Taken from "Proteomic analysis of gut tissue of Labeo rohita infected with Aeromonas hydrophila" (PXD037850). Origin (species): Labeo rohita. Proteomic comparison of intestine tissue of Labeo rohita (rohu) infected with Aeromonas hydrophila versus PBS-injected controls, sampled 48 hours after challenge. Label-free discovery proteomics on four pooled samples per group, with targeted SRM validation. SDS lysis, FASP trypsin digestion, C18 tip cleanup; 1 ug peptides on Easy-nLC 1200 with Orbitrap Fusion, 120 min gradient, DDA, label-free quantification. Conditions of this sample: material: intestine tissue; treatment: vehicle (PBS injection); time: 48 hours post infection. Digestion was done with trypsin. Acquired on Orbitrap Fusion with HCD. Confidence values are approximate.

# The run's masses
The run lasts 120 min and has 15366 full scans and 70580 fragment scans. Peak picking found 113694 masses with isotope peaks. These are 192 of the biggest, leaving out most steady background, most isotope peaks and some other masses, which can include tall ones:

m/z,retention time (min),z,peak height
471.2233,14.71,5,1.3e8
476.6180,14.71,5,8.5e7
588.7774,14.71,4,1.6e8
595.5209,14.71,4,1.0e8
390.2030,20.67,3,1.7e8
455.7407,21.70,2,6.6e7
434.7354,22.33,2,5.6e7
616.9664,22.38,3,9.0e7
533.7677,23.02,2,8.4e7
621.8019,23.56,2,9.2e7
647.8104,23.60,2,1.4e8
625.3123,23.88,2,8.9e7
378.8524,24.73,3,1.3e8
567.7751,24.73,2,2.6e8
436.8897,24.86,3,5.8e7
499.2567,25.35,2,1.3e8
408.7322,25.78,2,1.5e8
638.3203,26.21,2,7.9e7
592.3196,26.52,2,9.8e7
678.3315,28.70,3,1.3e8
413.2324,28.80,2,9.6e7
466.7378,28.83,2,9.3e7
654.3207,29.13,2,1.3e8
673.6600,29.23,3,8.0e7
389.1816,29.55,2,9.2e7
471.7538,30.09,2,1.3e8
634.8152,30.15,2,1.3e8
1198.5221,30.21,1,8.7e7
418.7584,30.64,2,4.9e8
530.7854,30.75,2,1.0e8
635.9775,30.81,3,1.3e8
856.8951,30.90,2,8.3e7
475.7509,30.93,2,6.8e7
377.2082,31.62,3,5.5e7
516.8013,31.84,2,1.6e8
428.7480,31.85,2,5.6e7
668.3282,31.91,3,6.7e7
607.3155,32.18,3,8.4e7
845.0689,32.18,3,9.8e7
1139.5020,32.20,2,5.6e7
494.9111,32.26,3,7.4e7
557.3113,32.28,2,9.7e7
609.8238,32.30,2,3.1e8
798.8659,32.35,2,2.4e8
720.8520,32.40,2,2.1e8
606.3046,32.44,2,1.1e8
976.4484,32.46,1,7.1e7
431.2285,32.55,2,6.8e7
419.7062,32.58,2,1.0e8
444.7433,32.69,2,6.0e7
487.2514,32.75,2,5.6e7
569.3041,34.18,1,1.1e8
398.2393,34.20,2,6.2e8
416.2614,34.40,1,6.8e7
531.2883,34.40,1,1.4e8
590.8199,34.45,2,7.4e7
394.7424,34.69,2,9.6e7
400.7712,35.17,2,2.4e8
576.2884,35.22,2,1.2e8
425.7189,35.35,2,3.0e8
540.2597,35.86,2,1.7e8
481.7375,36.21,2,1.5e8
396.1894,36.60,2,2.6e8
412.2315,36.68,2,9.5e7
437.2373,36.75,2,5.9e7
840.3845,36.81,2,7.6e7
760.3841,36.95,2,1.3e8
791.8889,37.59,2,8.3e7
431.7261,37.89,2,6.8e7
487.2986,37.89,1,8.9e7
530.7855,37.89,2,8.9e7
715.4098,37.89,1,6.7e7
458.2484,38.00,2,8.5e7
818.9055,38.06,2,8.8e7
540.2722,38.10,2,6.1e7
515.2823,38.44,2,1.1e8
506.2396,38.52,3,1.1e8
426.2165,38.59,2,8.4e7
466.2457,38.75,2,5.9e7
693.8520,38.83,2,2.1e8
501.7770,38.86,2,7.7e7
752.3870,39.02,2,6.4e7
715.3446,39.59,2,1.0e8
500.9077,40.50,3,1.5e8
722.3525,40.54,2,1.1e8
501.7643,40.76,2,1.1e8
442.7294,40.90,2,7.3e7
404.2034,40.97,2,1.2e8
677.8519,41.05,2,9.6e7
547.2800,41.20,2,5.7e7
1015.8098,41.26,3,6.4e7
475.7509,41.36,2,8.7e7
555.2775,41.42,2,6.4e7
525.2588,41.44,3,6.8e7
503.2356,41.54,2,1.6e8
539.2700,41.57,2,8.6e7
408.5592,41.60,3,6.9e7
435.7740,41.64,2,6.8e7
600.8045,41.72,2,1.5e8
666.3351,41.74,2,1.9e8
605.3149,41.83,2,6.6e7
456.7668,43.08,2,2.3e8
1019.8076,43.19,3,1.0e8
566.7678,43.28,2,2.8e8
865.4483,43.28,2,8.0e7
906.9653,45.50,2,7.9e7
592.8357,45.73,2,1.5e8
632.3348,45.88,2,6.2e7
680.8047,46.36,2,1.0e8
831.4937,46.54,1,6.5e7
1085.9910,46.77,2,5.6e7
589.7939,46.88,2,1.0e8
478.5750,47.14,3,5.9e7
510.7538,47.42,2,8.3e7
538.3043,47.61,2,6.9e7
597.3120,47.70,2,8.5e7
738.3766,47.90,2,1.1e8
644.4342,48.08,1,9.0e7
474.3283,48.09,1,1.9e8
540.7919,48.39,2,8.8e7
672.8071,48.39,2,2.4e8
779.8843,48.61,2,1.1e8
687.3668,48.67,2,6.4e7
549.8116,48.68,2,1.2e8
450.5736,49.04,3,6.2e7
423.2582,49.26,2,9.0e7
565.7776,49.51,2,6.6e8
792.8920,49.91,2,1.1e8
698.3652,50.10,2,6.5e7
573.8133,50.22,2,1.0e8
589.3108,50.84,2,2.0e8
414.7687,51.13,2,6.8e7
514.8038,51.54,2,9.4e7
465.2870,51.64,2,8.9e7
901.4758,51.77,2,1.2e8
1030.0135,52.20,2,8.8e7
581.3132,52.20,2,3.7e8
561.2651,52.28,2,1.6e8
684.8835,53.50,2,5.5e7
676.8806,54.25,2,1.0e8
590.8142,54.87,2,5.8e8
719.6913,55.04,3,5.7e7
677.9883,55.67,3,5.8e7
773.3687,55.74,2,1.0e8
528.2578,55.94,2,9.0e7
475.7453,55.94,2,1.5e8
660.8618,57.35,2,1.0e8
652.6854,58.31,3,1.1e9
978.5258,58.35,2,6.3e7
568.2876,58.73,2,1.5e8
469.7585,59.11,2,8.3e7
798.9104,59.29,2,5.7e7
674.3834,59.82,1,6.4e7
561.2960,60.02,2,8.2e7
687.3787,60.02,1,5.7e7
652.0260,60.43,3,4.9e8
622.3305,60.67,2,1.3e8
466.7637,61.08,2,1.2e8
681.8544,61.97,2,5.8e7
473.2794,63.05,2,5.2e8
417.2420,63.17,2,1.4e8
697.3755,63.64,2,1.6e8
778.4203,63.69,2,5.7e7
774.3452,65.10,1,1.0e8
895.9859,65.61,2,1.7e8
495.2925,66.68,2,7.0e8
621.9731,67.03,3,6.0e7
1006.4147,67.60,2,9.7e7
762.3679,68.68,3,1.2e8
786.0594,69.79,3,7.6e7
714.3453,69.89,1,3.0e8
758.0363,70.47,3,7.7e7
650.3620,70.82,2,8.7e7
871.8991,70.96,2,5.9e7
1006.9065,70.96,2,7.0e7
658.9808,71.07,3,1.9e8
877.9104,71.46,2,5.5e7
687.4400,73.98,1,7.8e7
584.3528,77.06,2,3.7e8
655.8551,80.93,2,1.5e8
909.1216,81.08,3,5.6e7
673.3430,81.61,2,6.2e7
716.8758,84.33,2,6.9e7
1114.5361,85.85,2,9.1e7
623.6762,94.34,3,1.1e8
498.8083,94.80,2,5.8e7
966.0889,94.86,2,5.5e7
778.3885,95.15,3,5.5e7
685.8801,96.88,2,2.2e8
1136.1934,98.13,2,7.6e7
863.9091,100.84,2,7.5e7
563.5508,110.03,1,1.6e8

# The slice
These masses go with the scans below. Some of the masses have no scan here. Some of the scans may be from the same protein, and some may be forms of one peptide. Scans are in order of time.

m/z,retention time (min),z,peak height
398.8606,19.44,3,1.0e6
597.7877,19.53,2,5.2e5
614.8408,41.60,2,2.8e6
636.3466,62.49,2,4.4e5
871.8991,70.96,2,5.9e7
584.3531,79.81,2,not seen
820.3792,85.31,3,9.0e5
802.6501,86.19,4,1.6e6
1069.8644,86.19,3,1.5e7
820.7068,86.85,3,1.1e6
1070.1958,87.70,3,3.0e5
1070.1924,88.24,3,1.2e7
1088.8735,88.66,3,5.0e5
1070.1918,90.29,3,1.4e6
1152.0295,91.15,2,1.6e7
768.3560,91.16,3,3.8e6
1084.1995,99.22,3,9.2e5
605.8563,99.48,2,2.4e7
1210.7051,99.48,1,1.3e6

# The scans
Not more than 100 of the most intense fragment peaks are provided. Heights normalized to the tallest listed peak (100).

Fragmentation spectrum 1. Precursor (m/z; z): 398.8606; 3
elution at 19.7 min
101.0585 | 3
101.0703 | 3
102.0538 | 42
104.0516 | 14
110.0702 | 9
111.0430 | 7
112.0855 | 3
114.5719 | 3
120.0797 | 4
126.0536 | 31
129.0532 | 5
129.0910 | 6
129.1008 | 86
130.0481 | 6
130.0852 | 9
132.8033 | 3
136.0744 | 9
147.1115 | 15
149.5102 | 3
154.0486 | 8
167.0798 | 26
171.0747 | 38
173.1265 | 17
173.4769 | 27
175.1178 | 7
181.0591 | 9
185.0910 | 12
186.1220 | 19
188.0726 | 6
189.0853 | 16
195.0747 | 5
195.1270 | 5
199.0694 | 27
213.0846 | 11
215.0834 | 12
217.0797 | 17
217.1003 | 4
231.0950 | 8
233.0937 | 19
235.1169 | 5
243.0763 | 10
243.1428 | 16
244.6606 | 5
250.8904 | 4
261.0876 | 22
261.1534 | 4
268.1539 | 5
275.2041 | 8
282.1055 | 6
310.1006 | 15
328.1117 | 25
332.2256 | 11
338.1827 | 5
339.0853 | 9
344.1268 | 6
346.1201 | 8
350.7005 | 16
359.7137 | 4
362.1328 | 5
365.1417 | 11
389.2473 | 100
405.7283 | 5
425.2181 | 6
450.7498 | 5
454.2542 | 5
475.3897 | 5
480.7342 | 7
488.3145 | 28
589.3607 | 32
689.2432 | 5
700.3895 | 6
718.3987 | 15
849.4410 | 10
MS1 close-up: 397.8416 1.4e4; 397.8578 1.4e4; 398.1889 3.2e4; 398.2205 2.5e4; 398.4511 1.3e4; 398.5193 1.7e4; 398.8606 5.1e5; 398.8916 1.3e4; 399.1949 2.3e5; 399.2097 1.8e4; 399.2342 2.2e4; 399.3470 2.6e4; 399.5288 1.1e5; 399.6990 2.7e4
Best hit: ESEMETVGGKK (prob. 0.99)
Identified fragments: a1 at 102.0538, M immonium at 104.0516, y1-H2O at 129.1008, y1-NH3 at 130.0852, y1 at 147.1115, int. GK at 186.1220, a2 at 189.0853, y4^2+ at 195.1270, b2-H2O at 199.0694, int. ET-H2O at 213.0846, b2 at 217.0797, int. ET at 231.0950, int. EM-CO at 233.0937, int. EM-H2O at 243.0763, int. GGK at 243.1428, y5^2+ at 244.6606, int. EM at 261.0876, y2 at 275.2041, b3-H2O at 328.1117, y3 at 332.2256, int. MET-H2O at 344.1268, b3 at 346.1201, y7-H2O^2+ at 350.7005, int. MET at 362.1328, y4 at 389.2473, y5 at 488.3145, y6 at 589.3607, b6-H2O at 689.2432, y7-H2O at 700.3895, y7 at 718.3987, y8 at 849.4410

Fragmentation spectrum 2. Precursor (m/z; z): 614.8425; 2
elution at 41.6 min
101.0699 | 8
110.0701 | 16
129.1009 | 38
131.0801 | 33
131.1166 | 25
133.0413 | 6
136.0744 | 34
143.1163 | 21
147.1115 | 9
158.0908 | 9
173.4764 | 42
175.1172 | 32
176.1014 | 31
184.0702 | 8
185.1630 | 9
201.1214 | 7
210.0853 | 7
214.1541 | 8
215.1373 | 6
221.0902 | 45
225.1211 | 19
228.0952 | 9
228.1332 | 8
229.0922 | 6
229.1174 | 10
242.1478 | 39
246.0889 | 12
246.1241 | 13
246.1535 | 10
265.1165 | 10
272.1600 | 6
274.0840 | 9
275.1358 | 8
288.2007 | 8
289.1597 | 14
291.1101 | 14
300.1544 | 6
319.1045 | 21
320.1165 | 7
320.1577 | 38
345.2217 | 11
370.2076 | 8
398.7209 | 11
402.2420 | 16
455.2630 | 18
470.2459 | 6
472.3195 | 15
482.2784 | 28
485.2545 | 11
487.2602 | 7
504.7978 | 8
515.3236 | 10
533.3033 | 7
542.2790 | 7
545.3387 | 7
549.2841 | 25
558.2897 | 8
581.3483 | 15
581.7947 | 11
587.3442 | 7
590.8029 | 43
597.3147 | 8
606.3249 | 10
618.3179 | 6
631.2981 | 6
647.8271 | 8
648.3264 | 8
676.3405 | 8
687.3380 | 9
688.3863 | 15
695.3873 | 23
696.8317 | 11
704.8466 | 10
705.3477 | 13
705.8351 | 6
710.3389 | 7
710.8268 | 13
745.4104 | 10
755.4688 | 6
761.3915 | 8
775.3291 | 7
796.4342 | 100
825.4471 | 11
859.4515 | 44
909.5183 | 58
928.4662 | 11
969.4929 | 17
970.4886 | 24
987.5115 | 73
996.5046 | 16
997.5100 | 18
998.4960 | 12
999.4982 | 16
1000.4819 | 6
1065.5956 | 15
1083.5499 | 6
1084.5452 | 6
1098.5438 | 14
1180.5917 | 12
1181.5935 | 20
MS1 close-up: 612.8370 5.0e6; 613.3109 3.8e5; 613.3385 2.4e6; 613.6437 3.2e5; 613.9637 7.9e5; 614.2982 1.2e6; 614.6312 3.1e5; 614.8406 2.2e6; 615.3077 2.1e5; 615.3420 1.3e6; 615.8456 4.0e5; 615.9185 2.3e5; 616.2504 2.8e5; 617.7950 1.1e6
Best hit: YGVITNVHVAR (prob. 0.99)
Identified fragments: H immonium at 110.0701, Y immonium at 136.0744, y1-NH3 at 158.0908, y1 at 175.1172, b2 at 221.0902, y2 at 246.1535, b3 at 320.1577, y3 at 345.2217, y7^2+ at 398.7209, y8^2+ at 455.2630, y4 at 482.2784, y9^2+ at 504.7978, y10^2+ at 533.3033, y5 at 581.3483, p-NH3^2+ at 606.3249, b6-NH3 at 631.2981, b6 at 648.3264, y6 at 695.3873, y7 at 796.4342, y8 at 909.5183, y10 at 1065.5956

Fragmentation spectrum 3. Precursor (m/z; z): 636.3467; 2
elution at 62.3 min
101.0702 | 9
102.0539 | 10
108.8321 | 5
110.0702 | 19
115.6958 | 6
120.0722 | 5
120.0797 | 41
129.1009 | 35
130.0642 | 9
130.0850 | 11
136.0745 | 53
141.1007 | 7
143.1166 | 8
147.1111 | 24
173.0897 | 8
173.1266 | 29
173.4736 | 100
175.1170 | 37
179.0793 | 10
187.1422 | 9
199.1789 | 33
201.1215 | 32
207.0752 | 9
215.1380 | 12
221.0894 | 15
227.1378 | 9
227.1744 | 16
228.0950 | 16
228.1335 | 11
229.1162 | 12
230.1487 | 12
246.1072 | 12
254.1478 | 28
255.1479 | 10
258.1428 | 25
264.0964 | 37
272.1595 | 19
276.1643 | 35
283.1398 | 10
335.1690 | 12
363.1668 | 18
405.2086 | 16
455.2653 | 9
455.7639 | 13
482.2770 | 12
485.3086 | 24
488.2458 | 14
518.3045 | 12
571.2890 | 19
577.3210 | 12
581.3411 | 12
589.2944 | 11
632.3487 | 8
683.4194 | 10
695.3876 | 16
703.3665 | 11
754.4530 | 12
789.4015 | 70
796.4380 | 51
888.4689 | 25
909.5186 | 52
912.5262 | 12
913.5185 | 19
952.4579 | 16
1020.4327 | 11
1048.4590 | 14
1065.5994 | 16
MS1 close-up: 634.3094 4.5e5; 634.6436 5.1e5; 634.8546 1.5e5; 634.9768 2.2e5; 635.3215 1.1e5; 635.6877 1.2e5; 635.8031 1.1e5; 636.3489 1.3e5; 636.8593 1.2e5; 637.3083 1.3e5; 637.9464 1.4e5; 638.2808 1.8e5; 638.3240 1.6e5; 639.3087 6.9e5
Relative to scan 2, this peptide measures about 43.01 Da heavier. Recurring here: that scan's y1, y4, y5, y6, y7, y8, y8^2+ and y10. Moved by the same mass: that scan's b2 to 264.0964, b3 to 363.1668.
Best hit: (+43.01)-YGVITNVHVAR (prob. 0.85)
Identified fragments: H immonium at 110.0702, Y immonium at 136.0745, y1 at 175.1170, a1 at 179.0793, b1 at 207.0752, b2 at 264.0964, a3 at 335.1690, b3 at 363.1668, y8^2+ at 455.2653, y4 at 482.2770, y5 at 581.3411, y6 at 695.3876, y7 at 796.4380, y8 at 909.5186, y10 at 1065.5994

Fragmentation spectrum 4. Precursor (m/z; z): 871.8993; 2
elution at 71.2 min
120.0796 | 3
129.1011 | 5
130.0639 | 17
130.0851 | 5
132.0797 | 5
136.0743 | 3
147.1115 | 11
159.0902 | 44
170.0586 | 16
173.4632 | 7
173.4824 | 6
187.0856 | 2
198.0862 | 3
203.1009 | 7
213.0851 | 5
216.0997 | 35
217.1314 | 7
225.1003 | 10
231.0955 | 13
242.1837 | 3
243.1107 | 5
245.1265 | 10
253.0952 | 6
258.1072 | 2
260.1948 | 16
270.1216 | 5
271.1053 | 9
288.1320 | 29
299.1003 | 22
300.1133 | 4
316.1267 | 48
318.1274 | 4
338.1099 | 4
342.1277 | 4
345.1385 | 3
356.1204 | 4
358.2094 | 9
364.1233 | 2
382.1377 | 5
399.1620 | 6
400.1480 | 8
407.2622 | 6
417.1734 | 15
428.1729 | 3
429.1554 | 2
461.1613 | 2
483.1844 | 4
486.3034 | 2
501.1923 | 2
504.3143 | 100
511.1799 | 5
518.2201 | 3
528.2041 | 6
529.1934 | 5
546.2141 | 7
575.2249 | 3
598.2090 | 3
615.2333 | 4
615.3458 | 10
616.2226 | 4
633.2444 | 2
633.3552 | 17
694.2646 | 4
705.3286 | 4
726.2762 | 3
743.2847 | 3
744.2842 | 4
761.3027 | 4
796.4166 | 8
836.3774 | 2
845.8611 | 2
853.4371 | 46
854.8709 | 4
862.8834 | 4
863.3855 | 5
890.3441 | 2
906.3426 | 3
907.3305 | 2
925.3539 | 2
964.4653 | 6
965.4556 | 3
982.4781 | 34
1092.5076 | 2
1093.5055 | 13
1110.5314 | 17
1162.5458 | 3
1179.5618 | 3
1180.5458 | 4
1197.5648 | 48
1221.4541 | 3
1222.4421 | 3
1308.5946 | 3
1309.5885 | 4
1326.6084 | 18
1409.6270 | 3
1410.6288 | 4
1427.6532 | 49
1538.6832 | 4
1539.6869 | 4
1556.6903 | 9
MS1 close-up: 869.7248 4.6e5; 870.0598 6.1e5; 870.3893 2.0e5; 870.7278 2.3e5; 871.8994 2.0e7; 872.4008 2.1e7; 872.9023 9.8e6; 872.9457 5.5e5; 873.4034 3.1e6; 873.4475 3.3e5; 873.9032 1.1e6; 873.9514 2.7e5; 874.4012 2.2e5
Best hit: WETESQEGYEPFLK (prob. 0.99)
Identified fragments: F immonium at 120.0796, y1-H2O at 129.1011, y1-NH3 at 130.0851, Y immonium at 136.0743, y1 at 147.1115, W immonium at 159.0902, int. ET-CO at 203.1009, int. ET-H2O at 213.0851, int. PF-CO at 217.1314, int. ET at 231.0955, y2-H2O at 242.1837, int. PF at 245.1265, int. QE at 258.1072, y2 at 260.1948, a2 at 288.1320, b2 at 316.1267, int. TES at 318.1274, int. ESQ at 345.1385, int. PFL at 358.2094, b3-H2O at 399.1620, y3 at 407.2622, b3 at 417.1734, y4-H2O at 486.3034, y4 at 504.3143, a4 at 518.2201, b4-H2O at 528.2041, b4 at 546.2141, b5-H2O at 615.2333, y5-H2O at 615.3458, b5 at 633.2444, y5 at 633.3552, y12-H2O^2+ at 705.3286, b6 at 761.3027, y6 at 796.4166, y7 at 853.4371, p-H2O^2+ at 862.8834, p-NH3^2+ at 863.3855, b7 at 890.3441, y8-H2O at 964.4653, y8-NH3 at 965.4556, y8 at 982.4781, y9-NH3 at 1093.5055, y9 at 1110.5314, y10-H2O at 1179.5618, y10-NH3 at 1180.5458, y10 at 1197.5648, b10-H2O at 1221.4541, b10-NH3 at 1222.4421, y11-H2O at 1308.5946, y11-NH3 at 1309.5885, y11 at 1326.6084, y12-NH3 at 1410.6288, y12 at 1427.6532, y13-H2O at 1538.6832, y13-H2O isotope at 1539.6869, y13 at 1556.6903

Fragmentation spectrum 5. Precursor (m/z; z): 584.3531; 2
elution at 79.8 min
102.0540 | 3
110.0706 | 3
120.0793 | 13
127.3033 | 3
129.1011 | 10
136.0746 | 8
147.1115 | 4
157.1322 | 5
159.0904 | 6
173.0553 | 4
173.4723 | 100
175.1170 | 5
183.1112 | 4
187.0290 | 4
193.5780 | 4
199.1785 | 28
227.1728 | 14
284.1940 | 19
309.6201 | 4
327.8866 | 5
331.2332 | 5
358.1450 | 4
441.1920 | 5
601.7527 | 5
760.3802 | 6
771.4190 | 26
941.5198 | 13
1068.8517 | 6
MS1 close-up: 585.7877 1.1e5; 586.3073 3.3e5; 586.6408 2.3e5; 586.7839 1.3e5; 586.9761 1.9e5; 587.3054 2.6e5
Best hit: IIGIPDDIIAK (prob. 0.99)
Identified fragments: y1-H2O at 129.1011, y1 at 147.1115, a2 at 199.1785, b2 at 227.1728, b3 at 284.1940, y3 at 331.2332, int. IPDD at 441.1920, y7 at 771.4190, y9 at 941.5198

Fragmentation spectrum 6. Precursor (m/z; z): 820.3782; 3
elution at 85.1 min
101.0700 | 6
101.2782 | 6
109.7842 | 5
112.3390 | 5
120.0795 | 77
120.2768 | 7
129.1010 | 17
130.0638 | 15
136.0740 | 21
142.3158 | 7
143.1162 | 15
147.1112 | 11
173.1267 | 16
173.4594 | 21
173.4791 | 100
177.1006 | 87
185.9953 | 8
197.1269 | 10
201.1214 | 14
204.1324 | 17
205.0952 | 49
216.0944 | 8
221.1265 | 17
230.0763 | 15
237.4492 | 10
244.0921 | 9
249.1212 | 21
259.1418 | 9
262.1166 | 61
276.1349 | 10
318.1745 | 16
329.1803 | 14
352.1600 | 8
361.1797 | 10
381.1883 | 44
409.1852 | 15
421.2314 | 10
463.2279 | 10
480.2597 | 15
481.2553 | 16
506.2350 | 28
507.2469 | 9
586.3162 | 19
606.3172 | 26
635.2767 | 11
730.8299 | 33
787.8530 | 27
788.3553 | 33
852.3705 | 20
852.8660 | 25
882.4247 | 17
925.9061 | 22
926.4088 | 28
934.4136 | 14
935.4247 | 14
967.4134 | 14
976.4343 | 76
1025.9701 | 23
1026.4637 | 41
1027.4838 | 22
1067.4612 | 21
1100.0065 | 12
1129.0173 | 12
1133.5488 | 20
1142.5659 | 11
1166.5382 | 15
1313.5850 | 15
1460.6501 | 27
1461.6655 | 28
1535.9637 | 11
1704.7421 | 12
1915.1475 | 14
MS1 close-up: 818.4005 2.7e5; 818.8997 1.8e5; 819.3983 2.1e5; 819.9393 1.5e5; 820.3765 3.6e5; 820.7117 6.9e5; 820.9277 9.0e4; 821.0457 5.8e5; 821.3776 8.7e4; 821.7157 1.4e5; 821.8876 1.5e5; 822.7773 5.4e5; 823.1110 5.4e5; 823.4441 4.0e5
Best hit: GFGFVTFENPDDAKDALEGMNGK (prob. 0.99)
Identified fragments: F immonium at 120.0795, y1-H2O at 129.1010, y1 at 147.1112, int. VT-CO at 173.1267, a2 at 177.1006, int. VT at 201.1214, y2 at 204.1324, b2 at 205.0952, int. EN-CO at 216.0944, int. TF-CO at 221.1265, int. EN at 244.0921, int. TF at 249.1212, b3 at 262.1166, y3 at 318.1745, int. FGF at 352.1600, a4 at 381.1883, b4 at 409.1852, y5 at 506.2350, y6 at 635.2767, y14^2+ at 730.8299, y15^2+ at 787.8530, y15^2+ isotope at 788.3553, y16^2+ at 852.3705, y16^2+ isotope at 852.8660, y17^2+ at 925.9061, y17^2+ isotope at 926.4088, y9 at 934.4136, y9 isotope at 935.4247, y18^2+ at 976.4343, y19^2+ at 1025.9701, y19^2+ isotope at 1026.4637, y11 at 1133.5488, y14 at 1460.6501, y14 isotope at 1461.6655

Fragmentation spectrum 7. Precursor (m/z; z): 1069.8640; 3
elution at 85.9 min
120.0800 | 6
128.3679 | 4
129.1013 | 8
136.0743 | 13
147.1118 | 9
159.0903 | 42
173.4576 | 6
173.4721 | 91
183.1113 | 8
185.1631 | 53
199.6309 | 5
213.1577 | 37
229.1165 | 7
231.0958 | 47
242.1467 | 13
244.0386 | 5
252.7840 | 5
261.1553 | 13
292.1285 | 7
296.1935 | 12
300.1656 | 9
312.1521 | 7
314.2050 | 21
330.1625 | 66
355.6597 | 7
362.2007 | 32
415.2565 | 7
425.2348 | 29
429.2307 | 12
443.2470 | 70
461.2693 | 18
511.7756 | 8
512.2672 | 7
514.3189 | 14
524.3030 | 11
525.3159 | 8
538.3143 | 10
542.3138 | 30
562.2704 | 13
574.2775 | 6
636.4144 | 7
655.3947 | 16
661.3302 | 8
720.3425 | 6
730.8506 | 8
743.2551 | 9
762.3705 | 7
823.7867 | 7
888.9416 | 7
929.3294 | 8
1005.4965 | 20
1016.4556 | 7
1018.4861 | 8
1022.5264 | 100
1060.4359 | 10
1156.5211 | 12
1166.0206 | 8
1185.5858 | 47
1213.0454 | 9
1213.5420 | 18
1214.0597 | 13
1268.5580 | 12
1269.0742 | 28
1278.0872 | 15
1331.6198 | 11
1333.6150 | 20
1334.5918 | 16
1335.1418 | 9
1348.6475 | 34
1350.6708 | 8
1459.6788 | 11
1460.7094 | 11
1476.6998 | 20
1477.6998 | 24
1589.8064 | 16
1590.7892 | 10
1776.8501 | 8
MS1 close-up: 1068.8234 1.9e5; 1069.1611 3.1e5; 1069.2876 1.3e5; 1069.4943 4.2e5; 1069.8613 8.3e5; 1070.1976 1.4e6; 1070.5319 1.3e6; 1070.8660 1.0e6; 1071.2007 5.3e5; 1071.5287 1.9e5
Best hit: LVTEVIQNGDDFTWIQYYPNNHVVTNK (prob. 0.99)
Identified fragments: F immonium at 120.0800, y1-H2O at 129.1013, Y immonium at 136.0743, y1 at 147.1118, W immonium at 159.0903, a2 at 185.1631, b2 at 213.1577, int. EV at 229.1165, int. TE at 231.0958, int. IQ at 242.1467, y2 at 261.1553, int. QY at 292.1285, b3-H2O at 296.1935, int. WI at 300.1656, int. VTE-H2O at 312.1521, b3 at 314.2050, int. VTE at 330.1625, y3 at 362.2007, b4-H2O at 425.2348, int. VTEV at 429.2307, b4 at 443.2470, y4 at 461.2693, y9^2+ at 511.7756, a5 at 514.3189, b5-H2O at 524.3030, b5 at 542.3138, int. PNNHV at 562.2704, b6 at 655.3947, y9-NH3 at 1005.4965, y9 at 1022.5264, y10 at 1185.5858, y20^2+ at 1213.0454, y20^2+ isotope at 1213.5420, y21-NH3^2+ at 1268.5580, y11-NH3 at 1331.6198, y22^2+ at 1333.6150, y11 at 1348.6475, y12-NH3 at 1459.6788, y12 at 1476.6998, y12 isotope at 1477.6998, y13 at 1589.8064

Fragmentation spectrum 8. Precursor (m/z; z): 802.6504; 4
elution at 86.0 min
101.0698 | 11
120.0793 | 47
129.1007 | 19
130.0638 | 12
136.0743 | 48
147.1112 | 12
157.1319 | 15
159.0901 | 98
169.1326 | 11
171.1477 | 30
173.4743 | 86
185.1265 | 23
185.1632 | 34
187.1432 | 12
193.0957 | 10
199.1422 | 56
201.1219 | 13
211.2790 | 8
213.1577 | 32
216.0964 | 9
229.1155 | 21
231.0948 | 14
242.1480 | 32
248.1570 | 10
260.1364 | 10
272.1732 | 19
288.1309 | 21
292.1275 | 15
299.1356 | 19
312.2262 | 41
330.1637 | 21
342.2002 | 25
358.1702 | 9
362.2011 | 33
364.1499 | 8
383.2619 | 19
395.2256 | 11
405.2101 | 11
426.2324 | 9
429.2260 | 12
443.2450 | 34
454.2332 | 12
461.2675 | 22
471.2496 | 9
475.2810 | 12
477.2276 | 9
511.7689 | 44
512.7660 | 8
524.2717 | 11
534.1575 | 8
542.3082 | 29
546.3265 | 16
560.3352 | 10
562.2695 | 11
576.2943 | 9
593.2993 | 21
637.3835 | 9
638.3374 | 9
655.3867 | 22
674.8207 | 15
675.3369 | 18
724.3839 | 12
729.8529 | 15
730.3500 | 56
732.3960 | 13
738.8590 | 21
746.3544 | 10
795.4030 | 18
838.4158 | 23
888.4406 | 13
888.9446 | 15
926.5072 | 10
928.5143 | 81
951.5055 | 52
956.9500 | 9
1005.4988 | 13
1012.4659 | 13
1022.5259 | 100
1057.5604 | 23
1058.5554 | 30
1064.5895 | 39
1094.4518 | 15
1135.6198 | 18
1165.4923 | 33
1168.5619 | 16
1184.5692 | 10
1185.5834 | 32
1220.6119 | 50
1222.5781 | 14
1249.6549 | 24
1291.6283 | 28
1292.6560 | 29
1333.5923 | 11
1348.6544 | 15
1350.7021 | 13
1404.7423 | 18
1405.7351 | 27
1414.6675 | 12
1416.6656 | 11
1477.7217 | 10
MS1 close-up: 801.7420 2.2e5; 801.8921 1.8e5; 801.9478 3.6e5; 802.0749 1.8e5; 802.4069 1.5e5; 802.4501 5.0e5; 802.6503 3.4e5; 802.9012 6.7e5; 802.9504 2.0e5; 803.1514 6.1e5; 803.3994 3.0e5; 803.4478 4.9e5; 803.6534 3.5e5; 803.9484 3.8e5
Same neutral mass as scan 7, at another charge and at about the same time. Recurring here: that scan's b5, y1, y3, y4, y9, y9^2+, y10 and y11.
Best hit: LVTEVIQNGDDFTWIQYYPNNHVVTNK (prob. 0.98)
Identified fragments: Q immonium at 101.0698, F immonium at 120.0793, y1-H2O at 129.1007, Y immonium at 136.0743, y1 at 147.1112, W immonium at 159.0901, a2 at 185.1632, b2 at 213.1577, int. VTE at 330.1637, int. EVI at 342.2002, y3 at 362.2011, int. DFT at 364.1499, int. IQY at 405.2101, b4 at 443.2450, y8-H2O^2+ at 454.2332, y4 at 461.2675, y9^2+ at 511.7689, b5 at 542.3082, y5 at 560.3352, int. PNNHV at 562.2695, y10^2+ at 593.2993, b6-H2O at 637.3835, y16^3+ at 675.3369, y12-H2O^2+ at 729.8529, y12-NH3^2+ at 730.3500, y12^2+ at 738.8590, y13^2+ at 795.4030, y14^2+ at 888.4406, y14^2+ isotope at 888.9446, y9-NH3 at 1005.4988, y9 at 1022.5259, y10-NH3 at 1168.5619, b11 at 1184.5692, y10 at 1185.5834, y11 at 1348.6544, b13-H2O at 1414.6675

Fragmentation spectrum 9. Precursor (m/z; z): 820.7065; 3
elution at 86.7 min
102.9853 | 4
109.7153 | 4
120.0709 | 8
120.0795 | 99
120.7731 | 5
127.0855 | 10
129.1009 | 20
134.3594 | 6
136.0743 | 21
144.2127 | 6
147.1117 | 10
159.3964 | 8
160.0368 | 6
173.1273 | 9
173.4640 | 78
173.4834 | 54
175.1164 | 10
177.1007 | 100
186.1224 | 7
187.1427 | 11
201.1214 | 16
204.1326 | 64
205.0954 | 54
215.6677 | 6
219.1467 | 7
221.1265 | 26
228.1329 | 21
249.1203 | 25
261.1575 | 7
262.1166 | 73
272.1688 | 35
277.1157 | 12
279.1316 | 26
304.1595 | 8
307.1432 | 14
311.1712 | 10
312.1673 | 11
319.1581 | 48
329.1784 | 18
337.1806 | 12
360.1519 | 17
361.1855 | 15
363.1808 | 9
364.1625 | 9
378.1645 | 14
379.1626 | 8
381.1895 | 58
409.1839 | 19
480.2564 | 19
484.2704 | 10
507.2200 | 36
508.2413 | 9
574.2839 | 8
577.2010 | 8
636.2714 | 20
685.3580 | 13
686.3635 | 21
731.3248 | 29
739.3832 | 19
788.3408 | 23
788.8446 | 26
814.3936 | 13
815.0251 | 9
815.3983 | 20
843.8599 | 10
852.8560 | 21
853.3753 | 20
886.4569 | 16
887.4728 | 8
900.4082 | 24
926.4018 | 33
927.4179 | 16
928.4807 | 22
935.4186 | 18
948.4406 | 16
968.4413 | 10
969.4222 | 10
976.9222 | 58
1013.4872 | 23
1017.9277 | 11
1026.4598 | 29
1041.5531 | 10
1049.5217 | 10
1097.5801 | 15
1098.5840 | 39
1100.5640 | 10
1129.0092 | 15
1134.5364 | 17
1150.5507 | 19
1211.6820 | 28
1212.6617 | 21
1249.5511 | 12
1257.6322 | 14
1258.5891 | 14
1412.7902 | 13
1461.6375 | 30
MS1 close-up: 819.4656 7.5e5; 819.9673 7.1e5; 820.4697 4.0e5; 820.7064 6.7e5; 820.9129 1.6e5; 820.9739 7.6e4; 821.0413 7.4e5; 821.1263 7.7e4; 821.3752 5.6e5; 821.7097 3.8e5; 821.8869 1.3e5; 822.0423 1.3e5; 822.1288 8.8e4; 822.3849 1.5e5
Relative to scan 6, the neutral mass is about 0.98 Da heavier. Recurring here: that scan's b2, b3, b4, y1 and y2. Shifted by that mass, divided by the ion's charge: scan 6's y3 to 319.1581, y5 to 507.2200, y11 to 1134.5364, y14 to 1461.6375, y14^2+ to 731.3248.
Best hit: GFGFVTFENPDDAKDALEGMN(+0.98)GK (prob. 0.99)
Identified fragments: F immonium at 120.0795, y1-H2O at 129.1009, y1 at 147.1117, int. VT-CO at 173.1273, a2 at 177.1007, y2-H2O at 186.1224, int. VT at 201.1214, y2 at 204.1326, b2 at 205.0954, int. TF-CO at 221.1265, int. TF at 249.1203, b3 at 262.1166, int. FE at 277.1157, y3 at 319.1581, int. TFE-H2O at 360.1519, int. TFE at 378.1645, a4 at 381.1895, b4 at 409.1839, y5 at 507.2200, y14^2+ at 731.3248, y15^2+ at 788.3408, y15^2+ isotope at 788.8446, p-NH3^3+ at 815.0251, y16-H2O^2+ at 843.8599, y16^2+ at 852.8560, y17^2+ at 926.4018, b18-H2O^2+ at 968.4413, y18^2+ at 976.9222, y19^2+ at 1026.4598, y11 at 1134.5364, y12 at 1249.5511, y14 at 1461.6375

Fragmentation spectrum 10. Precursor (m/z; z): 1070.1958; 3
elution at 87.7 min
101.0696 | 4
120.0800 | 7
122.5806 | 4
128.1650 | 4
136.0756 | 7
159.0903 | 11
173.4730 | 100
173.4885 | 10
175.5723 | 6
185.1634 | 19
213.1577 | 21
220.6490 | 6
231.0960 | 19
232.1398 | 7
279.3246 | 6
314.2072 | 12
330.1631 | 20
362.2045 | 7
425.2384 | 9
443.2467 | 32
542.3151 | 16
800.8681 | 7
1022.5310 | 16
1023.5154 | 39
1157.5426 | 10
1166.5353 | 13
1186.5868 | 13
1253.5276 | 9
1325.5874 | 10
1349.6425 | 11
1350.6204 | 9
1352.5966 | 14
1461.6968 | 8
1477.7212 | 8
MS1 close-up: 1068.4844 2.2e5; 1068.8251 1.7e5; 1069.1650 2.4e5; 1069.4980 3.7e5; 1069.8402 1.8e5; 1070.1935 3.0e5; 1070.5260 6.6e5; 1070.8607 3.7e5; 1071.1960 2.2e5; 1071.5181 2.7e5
Best hit: LVTEVIQNGDDFTWIQYYPN(+0.98)NHVVTNK (prob. 0.40) / LVTEVIQNGDDFTWIQYYPNN(+0.98)HVVTNK (prob. 0.40) / LVTEVIQNGDDFTWIQYYPNNHVVTN(+0.98)K (prob. 0.05)
Identified fragments, taking the likeliest candidate: Q immonium at 101.0696, F immonium at 120.0800, Y immonium at 136.0756, W immonium at 159.0903, a2 at 185.1634, b2 at 213.1577, int. TE at 231.0960, b3 at 314.2072, int. VTE at 330.1631, y3 at 362.2045, b4-H2O at 425.2384, b4 at 443.2467, b5 at 542.3151, y9 at 1023.5154, y10 at 1186.5868, y11 at 1349.6425, y12 at 1477.7212

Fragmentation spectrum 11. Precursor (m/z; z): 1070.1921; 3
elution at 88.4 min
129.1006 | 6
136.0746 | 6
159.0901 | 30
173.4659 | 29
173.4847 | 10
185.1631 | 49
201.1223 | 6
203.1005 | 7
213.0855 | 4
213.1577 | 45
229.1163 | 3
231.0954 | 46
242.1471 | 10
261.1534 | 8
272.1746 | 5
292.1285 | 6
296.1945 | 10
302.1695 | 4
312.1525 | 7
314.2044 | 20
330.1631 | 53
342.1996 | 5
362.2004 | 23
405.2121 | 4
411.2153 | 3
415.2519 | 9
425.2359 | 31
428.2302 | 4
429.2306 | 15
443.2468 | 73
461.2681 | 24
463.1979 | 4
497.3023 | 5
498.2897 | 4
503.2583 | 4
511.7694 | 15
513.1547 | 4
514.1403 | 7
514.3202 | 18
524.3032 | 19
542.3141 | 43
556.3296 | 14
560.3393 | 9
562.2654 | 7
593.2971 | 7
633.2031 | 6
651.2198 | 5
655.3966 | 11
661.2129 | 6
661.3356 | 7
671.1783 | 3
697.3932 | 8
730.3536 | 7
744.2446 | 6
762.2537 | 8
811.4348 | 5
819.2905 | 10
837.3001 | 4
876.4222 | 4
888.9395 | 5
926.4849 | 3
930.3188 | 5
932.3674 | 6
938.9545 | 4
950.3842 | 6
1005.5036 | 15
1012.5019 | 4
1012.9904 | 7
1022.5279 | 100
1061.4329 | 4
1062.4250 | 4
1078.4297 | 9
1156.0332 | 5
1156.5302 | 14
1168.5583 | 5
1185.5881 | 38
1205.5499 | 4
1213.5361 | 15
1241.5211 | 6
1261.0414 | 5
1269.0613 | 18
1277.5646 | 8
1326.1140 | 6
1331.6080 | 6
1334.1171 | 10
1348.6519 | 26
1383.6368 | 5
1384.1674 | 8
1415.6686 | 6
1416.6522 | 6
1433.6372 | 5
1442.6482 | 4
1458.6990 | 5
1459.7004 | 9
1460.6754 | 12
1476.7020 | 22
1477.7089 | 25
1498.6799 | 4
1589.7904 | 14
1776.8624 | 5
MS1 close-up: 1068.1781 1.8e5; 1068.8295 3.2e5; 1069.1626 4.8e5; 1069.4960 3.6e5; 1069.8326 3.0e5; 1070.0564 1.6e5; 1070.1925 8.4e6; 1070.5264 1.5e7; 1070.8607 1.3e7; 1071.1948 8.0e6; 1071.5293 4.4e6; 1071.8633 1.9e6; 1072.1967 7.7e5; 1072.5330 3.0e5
Against scan 8, this peptide measures about 0.98 Da heavier. Shared peaks include scan 8's y3, y4, y5, y9, y9^2+, y10, y10^2+ and y11.
Best hit: LVTEVIQN(+0.98)GDDFTWIQYYPNNHVVTNK (prob. 0.80)
Identified fragments: y1-H2O at 129.1006, Y immonium at 136.0746, W immonium at 159.0901, a2 at 185.1631, int. VT at 201.1223, int. TE-CO at 203.1005, int. TE-H2O at 213.0855, b2 at 213.1577, int. EV at 229.1163, int. TE at 231.0954, int. IQ at 242.1471, y2 at 261.1534, int. QY at 292.1285, b3-H2O at 296.1945, int. VTE-H2O at 312.1525, b3 at 314.2044, int. VTE at 330.1631, int. EVI at 342.1996, y3 at 362.2004, int. IQY at 405.2121, a4 at 415.2519, b4-H2O at 425.2359, int. VTEV at 429.2306, b4 at 443.2468, y4 at 461.2681, int. PNNH at 463.1979, y9-NH3^2+ at 503.2583, y9^2+ at 511.7694, a5 at 514.3202, b5-H2O at 524.3032, b5 at 542.3141, y5 at 560.3393, int. PNNHV at 562.2654, y10^2+ at 593.2971, b6 at 655.3966, int. PNNHVV at 661.3356, y6 at 697.3932, y7 at 811.4348, y15^2+ at 938.9545, y9-NH3 at 1005.5036, y16^2+ at 1012.5019, y9 at 1022.5279, y19^2+ at 1156.0332, y19^2+ isotope at 1156.5302, y10-NH3 at 1168.5583, y10 at 1185.5881, y20^2+ at 1213.5361, y21-NH3^2+ at 1269.0613, y21^2+ at 1277.5646, y22^2+ at 1334.1171, y11 at 1348.6519, y23^2+ at 1383.6368, b13-H2O at 1415.6686, b13-NH3 at 1416.6522, y12-H2O at 1458.6990, y12 at 1476.7020, y12 isotope at 1477.7089, y25^2+ at 1498.6799, y13 at 1589.7904

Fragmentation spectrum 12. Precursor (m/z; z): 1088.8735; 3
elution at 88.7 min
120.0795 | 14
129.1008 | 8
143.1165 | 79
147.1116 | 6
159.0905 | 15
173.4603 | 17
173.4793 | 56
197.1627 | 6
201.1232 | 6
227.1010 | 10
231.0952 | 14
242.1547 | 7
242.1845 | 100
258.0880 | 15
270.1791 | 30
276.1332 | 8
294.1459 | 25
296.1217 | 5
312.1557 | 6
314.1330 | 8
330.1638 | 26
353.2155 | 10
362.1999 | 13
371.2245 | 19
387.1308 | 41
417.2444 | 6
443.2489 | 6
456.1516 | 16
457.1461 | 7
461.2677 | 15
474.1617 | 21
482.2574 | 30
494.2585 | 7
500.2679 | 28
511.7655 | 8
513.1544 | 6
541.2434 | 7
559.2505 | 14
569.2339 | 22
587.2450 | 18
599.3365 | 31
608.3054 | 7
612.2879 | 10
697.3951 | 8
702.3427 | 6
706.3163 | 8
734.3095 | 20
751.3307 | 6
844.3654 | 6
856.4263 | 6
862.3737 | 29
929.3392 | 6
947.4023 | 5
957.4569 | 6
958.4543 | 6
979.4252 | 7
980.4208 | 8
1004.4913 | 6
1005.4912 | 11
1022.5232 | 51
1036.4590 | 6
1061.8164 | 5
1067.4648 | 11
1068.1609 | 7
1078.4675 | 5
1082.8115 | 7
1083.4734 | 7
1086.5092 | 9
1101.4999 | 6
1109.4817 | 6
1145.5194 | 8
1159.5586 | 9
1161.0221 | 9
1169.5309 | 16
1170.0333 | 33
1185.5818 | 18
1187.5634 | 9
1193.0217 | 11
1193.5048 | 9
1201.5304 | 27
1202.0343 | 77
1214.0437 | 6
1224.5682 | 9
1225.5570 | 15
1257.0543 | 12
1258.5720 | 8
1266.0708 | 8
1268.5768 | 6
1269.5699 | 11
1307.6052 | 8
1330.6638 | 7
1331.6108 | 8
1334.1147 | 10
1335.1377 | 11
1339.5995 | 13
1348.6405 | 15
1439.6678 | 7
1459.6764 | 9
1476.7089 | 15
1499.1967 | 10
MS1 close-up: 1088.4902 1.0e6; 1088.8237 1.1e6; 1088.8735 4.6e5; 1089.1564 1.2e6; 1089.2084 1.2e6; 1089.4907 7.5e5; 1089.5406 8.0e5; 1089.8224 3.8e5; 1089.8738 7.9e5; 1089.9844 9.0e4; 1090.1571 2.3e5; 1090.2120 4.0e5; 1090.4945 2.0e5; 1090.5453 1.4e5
Best hit: (+57.02)-LVTEVIQNGDDFTWIQYYPNNHVVTNK (prob. 0.40)
Identified fragments: F immonium at 120.0795, y1-H2O at 129.1008, a1 at 143.1165, y1 at 147.1116, W immonium at 159.0905, a2 at 242.1845, b2 at 270.1791, int. VTE at 330.1638, b3-H2O at 353.2155, y3 at 362.1999, b3 at 371.2245, int. TEVI at 443.2489, y4 at 461.2677, b4-H2O at 482.2574, b4 at 500.2679, y9^2+ at 511.7655, b5 at 599.3365, y6 at 697.3951, y9-NH3 at 1005.4912, y9 at 1022.5232, y10 at 1185.5818, b11-NH3 at 1224.5682, y21-NH3^2+ at 1268.5768, y11-NH3 at 1331.6108, y11 at 1348.6405, y12-NH3 at 1459.6764, y12 at 1476.7089

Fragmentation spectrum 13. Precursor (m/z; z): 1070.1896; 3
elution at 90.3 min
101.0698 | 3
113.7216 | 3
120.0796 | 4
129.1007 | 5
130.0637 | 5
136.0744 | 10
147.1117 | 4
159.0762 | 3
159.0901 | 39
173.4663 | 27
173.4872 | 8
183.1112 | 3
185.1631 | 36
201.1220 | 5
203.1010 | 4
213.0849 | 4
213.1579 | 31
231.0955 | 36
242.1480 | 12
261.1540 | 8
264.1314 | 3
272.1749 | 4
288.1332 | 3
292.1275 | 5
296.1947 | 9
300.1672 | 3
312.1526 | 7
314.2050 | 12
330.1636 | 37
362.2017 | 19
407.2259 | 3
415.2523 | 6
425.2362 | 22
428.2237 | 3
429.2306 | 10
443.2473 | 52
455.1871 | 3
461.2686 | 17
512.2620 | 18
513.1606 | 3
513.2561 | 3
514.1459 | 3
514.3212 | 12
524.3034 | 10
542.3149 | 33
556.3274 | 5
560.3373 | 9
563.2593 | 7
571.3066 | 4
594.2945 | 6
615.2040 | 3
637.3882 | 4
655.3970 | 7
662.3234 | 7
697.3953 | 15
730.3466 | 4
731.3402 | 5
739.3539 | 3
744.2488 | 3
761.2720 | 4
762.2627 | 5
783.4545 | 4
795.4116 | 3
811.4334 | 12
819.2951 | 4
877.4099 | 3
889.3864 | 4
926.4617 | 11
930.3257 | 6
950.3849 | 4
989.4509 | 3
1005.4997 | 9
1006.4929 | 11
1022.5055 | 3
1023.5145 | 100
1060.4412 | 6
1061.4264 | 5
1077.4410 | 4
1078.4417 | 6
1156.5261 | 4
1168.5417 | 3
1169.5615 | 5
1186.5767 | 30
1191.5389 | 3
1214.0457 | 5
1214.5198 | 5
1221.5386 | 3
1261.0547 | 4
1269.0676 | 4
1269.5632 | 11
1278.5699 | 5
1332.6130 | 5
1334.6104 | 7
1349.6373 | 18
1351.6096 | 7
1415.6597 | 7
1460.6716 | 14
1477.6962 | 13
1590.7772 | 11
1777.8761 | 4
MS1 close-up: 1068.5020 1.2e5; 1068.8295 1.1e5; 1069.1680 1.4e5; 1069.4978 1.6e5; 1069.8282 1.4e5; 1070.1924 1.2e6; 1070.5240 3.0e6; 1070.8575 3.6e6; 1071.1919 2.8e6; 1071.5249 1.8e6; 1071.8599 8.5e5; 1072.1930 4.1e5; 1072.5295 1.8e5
Compared with scan 8, the neutral mass is about 0.97 Da heavier. The peaks in common include that scan's b2, b4, b5, y1, y3, y4 and y5. Moved by the same mass, divided by the ion's charge: that scan's y9 to 1023.5145, y9^2+ to 512.2620, y10 to 1186.5767, y11 to 1349.6373, y12^2+ to 739.3539.
Best hit: LVTEVIQNGDDFTWIQYYPN(+0.98)NHVVTNK (prob. 0.90) / LVTEVIQNGDDFTWIQYYPNN(+0.98)HVVTNK (prob. 0.05)
Identified fragments, taking the likeliest candidate: Q immonium at 101.0698, F immonium at 120.0796, y1-H2O at 129.1007, Y immonium at 136.0744, y1 at 147.1117, W immonium at 159.0901, int. VT-H2O at 183.1112, a2 at 185.1631, int. VT at 201.1220, int. TE-CO at 203.1010, int. PN(+0.98) at 213.0849, b2 at 213.1579, int. TE at 231.0955, int. IQ at 242.1480, y2 at 261.1540, int. QY-CO at 264.1314, int. WI-CO at 272.1749, int. TW at 288.1332, int. QY at 292.1275, b3-H2O at 296.1947, int. WI at 300.1672, int. VTE-H2O at 312.1526, b3 at 314.2050, int. VTE at 330.1636, y3 at 362.2017, a4 at 415.2523, b4-H2O at 425.2362, int. WIQ at 428.2237, int. VTEV at 429.2306, b4 at 443.2473, int. QYY at 455.1871, y4 at 461.2686, y9^2+ at 512.2620, a5 at 514.3212, b5-H2O at 524.3034, b5 at 542.3149, y5 at 560.3373, b6-H2O at 637.3882, b6 at 655.3970, int. PN(+0.98)NHVV at 662.3234, y6 at 697.3953, y12-H2O^2+ at 730.3466, y12^2+ at 739.3539, b7 at 783.4545, y7 at 811.4334, y8 at 926.4617, y9-H2O at 1005.4997, y9-NH3 at 1006.4929, y9 at 1023.5145, y19^2+ at 1156.5261, y10 at 1186.5767, y21-NH3^2+ at 1269.0676, y21-NH3^2+ isotope at 1269.5632, y11-NH3 at 1332.6130, y11 at 1349.6373, b13-NH3 at 1415.6597, y12-NH3 at 1460.6716, y12 at 1477.6962, y13 at 1590.7772

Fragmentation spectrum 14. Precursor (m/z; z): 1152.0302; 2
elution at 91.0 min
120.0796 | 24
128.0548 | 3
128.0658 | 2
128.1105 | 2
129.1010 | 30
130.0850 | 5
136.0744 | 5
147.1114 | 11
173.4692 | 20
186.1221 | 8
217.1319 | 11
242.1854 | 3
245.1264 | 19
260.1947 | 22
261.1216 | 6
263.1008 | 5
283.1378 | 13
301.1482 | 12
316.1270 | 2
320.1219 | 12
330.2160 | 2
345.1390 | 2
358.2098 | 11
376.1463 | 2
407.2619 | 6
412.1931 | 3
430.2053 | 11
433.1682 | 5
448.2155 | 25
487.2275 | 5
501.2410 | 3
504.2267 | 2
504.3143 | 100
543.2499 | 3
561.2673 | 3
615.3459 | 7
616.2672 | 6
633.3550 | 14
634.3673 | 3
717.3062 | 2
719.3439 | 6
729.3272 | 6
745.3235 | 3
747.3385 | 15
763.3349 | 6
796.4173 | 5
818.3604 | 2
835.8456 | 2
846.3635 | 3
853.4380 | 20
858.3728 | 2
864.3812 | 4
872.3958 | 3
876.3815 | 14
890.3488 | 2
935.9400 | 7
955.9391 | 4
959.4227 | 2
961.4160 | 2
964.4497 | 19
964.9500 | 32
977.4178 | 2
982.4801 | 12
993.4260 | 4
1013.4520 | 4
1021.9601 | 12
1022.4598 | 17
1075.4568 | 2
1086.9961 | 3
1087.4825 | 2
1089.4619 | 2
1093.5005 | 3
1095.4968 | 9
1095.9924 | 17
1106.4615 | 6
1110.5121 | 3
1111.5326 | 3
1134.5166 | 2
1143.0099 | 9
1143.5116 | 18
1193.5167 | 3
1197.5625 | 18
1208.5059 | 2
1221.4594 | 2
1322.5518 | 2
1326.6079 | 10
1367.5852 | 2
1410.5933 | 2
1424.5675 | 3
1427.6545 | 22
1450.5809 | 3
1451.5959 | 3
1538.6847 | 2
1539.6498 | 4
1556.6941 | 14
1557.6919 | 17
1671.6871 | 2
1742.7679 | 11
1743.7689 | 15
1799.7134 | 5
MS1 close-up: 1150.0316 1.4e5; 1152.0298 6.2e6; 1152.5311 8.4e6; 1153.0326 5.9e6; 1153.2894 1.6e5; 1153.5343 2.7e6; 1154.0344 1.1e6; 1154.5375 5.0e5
Compared with scan 4, the neutral mass is about 560.26 Da heavier. Recurring here: that scan's y5, y6, y7, y8, y10, y11, y12 and y13. Shifted by that mass: that scan's b5 to 1193.5167 (b10 here).
Best hit: (+43.01)-AFNGKWETESQEGYEPFLK (prob. 0.85)
Identified fragments: F immonium at 120.0796, y1-H2O at 129.1010, y1-NH3 at 130.0850, Y immonium at 136.0744, y1 at 147.1114, int. GK at 186.1221, int. PF-CO at 217.1319, y2-H2O at 242.1854, int. PF at 245.1264, y2 at 260.1947, int. WE at 316.1270, int. ESQ at 345.1390, int. PFL at 358.2098, y3 at 407.2619, int. GKWE at 501.2410, y4 at 504.3143, b5 at 561.2673, y5-H2O at 615.3459, y5 at 633.3550, y6 at 796.4173, b14^2+ at 835.8456, y7 at 853.4380, y15^2+ at 935.9400, y16-NH3^2+ at 955.9391, b8-H2O at 959.4227, y16^2+ at 964.4497, y16^2+ isotope at 964.9500, y8 at 982.4801, b9-NH3 at 1089.4619, y9-NH3 at 1093.5005, p-H2O^2+ at 1143.0099, p-NH3^2+ at 1143.5116, b10 at 1193.5167, y10 at 1197.5625, y11 at 1326.6079, y12 at 1427.6545, y13-H2O at 1538.6847, y13 at 1556.6941, y13 isotope at 1557.6919, y14 at 1742.7679, y14 isotope at 1743.7689

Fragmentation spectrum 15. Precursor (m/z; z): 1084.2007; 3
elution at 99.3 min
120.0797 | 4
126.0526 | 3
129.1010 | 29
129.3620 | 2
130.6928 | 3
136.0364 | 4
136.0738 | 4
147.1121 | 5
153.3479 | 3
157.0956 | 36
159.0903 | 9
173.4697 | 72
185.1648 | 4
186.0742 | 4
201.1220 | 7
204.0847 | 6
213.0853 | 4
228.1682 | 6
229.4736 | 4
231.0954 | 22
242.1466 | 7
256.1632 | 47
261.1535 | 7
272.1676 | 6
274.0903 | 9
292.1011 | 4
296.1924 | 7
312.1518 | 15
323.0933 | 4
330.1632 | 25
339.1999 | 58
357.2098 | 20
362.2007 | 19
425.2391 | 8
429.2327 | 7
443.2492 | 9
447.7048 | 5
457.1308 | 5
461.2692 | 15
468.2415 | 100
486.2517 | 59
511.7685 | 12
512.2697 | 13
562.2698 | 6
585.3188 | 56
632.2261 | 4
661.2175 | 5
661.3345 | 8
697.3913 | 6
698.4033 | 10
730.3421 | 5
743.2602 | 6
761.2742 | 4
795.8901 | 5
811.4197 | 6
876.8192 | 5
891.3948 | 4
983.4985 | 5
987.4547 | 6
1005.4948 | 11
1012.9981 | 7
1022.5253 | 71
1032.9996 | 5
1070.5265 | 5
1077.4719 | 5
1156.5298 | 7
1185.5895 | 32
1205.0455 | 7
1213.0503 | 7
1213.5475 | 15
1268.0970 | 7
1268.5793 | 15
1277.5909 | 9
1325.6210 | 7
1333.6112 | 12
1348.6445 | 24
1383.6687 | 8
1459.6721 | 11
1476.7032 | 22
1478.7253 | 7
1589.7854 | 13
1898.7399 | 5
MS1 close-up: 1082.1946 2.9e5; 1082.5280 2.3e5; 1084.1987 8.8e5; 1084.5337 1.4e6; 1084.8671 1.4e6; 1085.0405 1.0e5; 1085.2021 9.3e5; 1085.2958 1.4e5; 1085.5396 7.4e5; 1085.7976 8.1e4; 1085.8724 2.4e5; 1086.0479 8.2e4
Compared with scan 8, this peptide measures about 43.01 Da heavier. The peaks in common include scan 8's y1, y3, y4, y9, y9^2+, y10 and y11. Shifted by that mass: that scan's b2 to 256.1632, b4 to 486.2517, b5 to 585.3188.
Best hit: (+43.01)-LVTEVIQNGDDFTWIQYYPNNHVVTNK (prob. 0.90)
Identified fragments: F immonium at 120.0797, a1 at 129.1010, Y immonium at 136.0738, y1 at 147.1121, b1 at 157.0956, W immonium at 159.0903, int. VT at 201.1220, int. TE-H2O at 213.0853, a2 at 228.1682, int. TE at 231.0954, int. IQ at 242.1466, b2 at 256.1632, y2 at 261.1535, int. VTE-H2O at 312.1518, int. VTE at 330.1632, b3-H2O at 339.1999, b3 at 357.2098, y3 at 362.2007, int. VTEV at 429.2327, int. TEVI at 443.2492, y4 at 461.2692, b4-H2O at 468.2415, b4 at 486.2517, y9^2+ at 511.7685, y9^2+ isotope at 512.2697, int. PNNHV at 562.2698, b5 at 585.3188, int. PNNHVV at 661.3345, y6 at 697.3913, b6 at 698.4033, y12-NH3^2+ at 730.3421, y9-NH3 at 1005.4948, y9 at 1022.5253, y10 at 1185.5895, y20^2+ at 1213.0503, y20^2+ isotope at 1213.5475, y21-NH3^2+ at 1268.5793, y22^2+ at 1333.6112, y11 at 1348.6445, y12-NH3 at 1459.6721, y12 at 1476.7032, y13 at 1589.7854

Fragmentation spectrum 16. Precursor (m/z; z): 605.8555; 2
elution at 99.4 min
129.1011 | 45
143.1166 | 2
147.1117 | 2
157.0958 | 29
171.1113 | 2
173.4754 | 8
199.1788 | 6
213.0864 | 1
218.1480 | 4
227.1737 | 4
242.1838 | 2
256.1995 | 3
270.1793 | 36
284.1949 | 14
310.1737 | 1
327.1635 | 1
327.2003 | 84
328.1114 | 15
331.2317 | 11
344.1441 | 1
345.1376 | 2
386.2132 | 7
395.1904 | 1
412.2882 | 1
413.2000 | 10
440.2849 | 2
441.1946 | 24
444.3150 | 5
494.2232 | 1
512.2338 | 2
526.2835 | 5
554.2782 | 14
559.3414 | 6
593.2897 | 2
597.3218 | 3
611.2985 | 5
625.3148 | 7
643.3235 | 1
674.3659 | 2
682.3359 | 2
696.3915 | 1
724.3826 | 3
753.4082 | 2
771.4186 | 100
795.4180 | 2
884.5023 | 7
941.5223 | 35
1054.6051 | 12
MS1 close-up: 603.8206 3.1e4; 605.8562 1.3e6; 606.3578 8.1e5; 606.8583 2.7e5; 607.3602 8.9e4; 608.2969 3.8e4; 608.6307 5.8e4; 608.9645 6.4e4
Compared with scan 5, the neutral mass is about 43.00 Da heavier. Shared peaks include that scan's y1, y3, y7 and y9. Shifted by that mass: that scan's b2 to 270.1793, b3 to 327.2003.
Best hit: (+43.01)-IIGIPDDIIAK (prob. 0.90)
Identified fragments: a1 at 129.1011, int. IG-CO at 143.1166, y1 at 147.1117, b1 at 157.0958, int. IG at 171.1113, int. II-CO at 199.1788, int. PD at 213.0864, y2 at 218.1480, int. II at 227.1737, a2 at 242.1838, b2 at 270.1793, int. IGI at 284.1949, b3 at 327.2003, int. PDD at 328.1114, y3 at 331.2317, int. DDI at 344.1441, y7^2+ at 386.2132, a4 at 412.2882, b4 at 440.2849, int. IPDD at 441.1946, y4 at 444.3150, int. PDDII at 554.2782, y5 at 559.3414, int. PDDIIA at 625.3148, y6 at 674.3659, y7-H2O at 753.4082, y7 at 771.4186, y8 at 884.5023, y9 at 941.5223, y10 at 1054.6051

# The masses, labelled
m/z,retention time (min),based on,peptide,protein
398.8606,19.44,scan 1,ESEMETVGGKK,Gastrotropin-like protein (A0A498LG54)
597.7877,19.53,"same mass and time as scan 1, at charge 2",ESEMETVGGKK,Gastrotropin-like protein (A0A498LG54)
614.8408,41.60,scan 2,YGVITNVHVAR,Cold-inducible RNA-binding-like protein (A0A498MX37)
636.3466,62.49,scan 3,(+43.01)-YGVITNVHVAR,Cold-inducible RNA-binding-like protein (A0A498MX37)
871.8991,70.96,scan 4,WETESQEGYEPFLK,Gastrotropin-like protein (A0A498LG54)
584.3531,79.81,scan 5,IIGIPDDIIAK,Gastrotropin-like protein (A0A498LG54)
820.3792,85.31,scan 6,GFGFVTFENPDDAKDALEGMNGK,Cold-inducible RNA-binding-like protein (A0A498MX37)
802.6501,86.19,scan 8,LVTEVIQNGDDFTWIQYYPNNHVVTNK,Gastrotropin-like protein (A0A498LG54)
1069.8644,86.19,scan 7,LVTEVIQNGDDFTWIQYYPNNHVVTNK,Gastrotropin-like protein (A0A498LG54)
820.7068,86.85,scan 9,GFGFVTFENPDDAKDALEGMN(+0.98)GK,Cold-inducible RNA-binding-like protein (A0A498MX37)
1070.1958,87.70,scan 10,LVTEVIQNGDDFTWIQYYPN(+0.98)NHVVTNK (site uncertain),Gastrotropin-like protein (A0A498LG54)
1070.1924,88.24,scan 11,LVTEVIQN(+0.98)GDDFTWIQYYPNNHVVTNK (uncertain),"Gastrotropin-like protein (A0A498LG54), if the peptide is right"
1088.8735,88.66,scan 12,(+57.02)-LVTEVIQNGDDFTWIQYYPNNHVVTNK (only a guess),"Gastrotropin-like protein (A0A498LG54), if the peptide is right"
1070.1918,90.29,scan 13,LVTEVIQNGDDFTWIQYYPN(+0.98)NHVVTNK (site uncertain),Gastrotropin-like protein (A0A498LG54)
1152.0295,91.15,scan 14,(+43.01)-AFNGKWETESQEGYEPFLK,Gastrotropin-like protein (A0A498LG54)
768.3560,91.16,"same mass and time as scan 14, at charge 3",(+43.01)-AFNGKWETESQEGYEPFLK,Gastrotropin-like protein (A0A498LG54)
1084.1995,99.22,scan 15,(+43.01)-LVTEVIQNGDDFTWIQYYPNNHVVTNK,Gastrotropin-like protein (A0A498LG54)
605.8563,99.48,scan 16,(+43.01)-IIGIPDDIIAK,Gastrotropin-like protein (A0A498LG54)
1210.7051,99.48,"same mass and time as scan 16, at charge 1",(+43.01)-IIGIPDDIIAK,Gastrotropin-like protein (A0A498LG54)

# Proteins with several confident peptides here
- Scans 1, 4, 5, 7, 8, 10, 13, 14, 15 and 16: 5 peptides of Gastrotropin-like protein (ROHU_003058, A0A498LG54). These scans cover residues 2-31, 37-63 and 69-79 of its 131 residues. Scans 11 and 12 may belong here too.
- Scans 2, 3, 6 and 9: 2 peptides of Cold-inducible RNA-binding-like protein (ROHU_023234, A0A498MX37). These scans cover residues 75-85 and 94-116 of its 240 residues.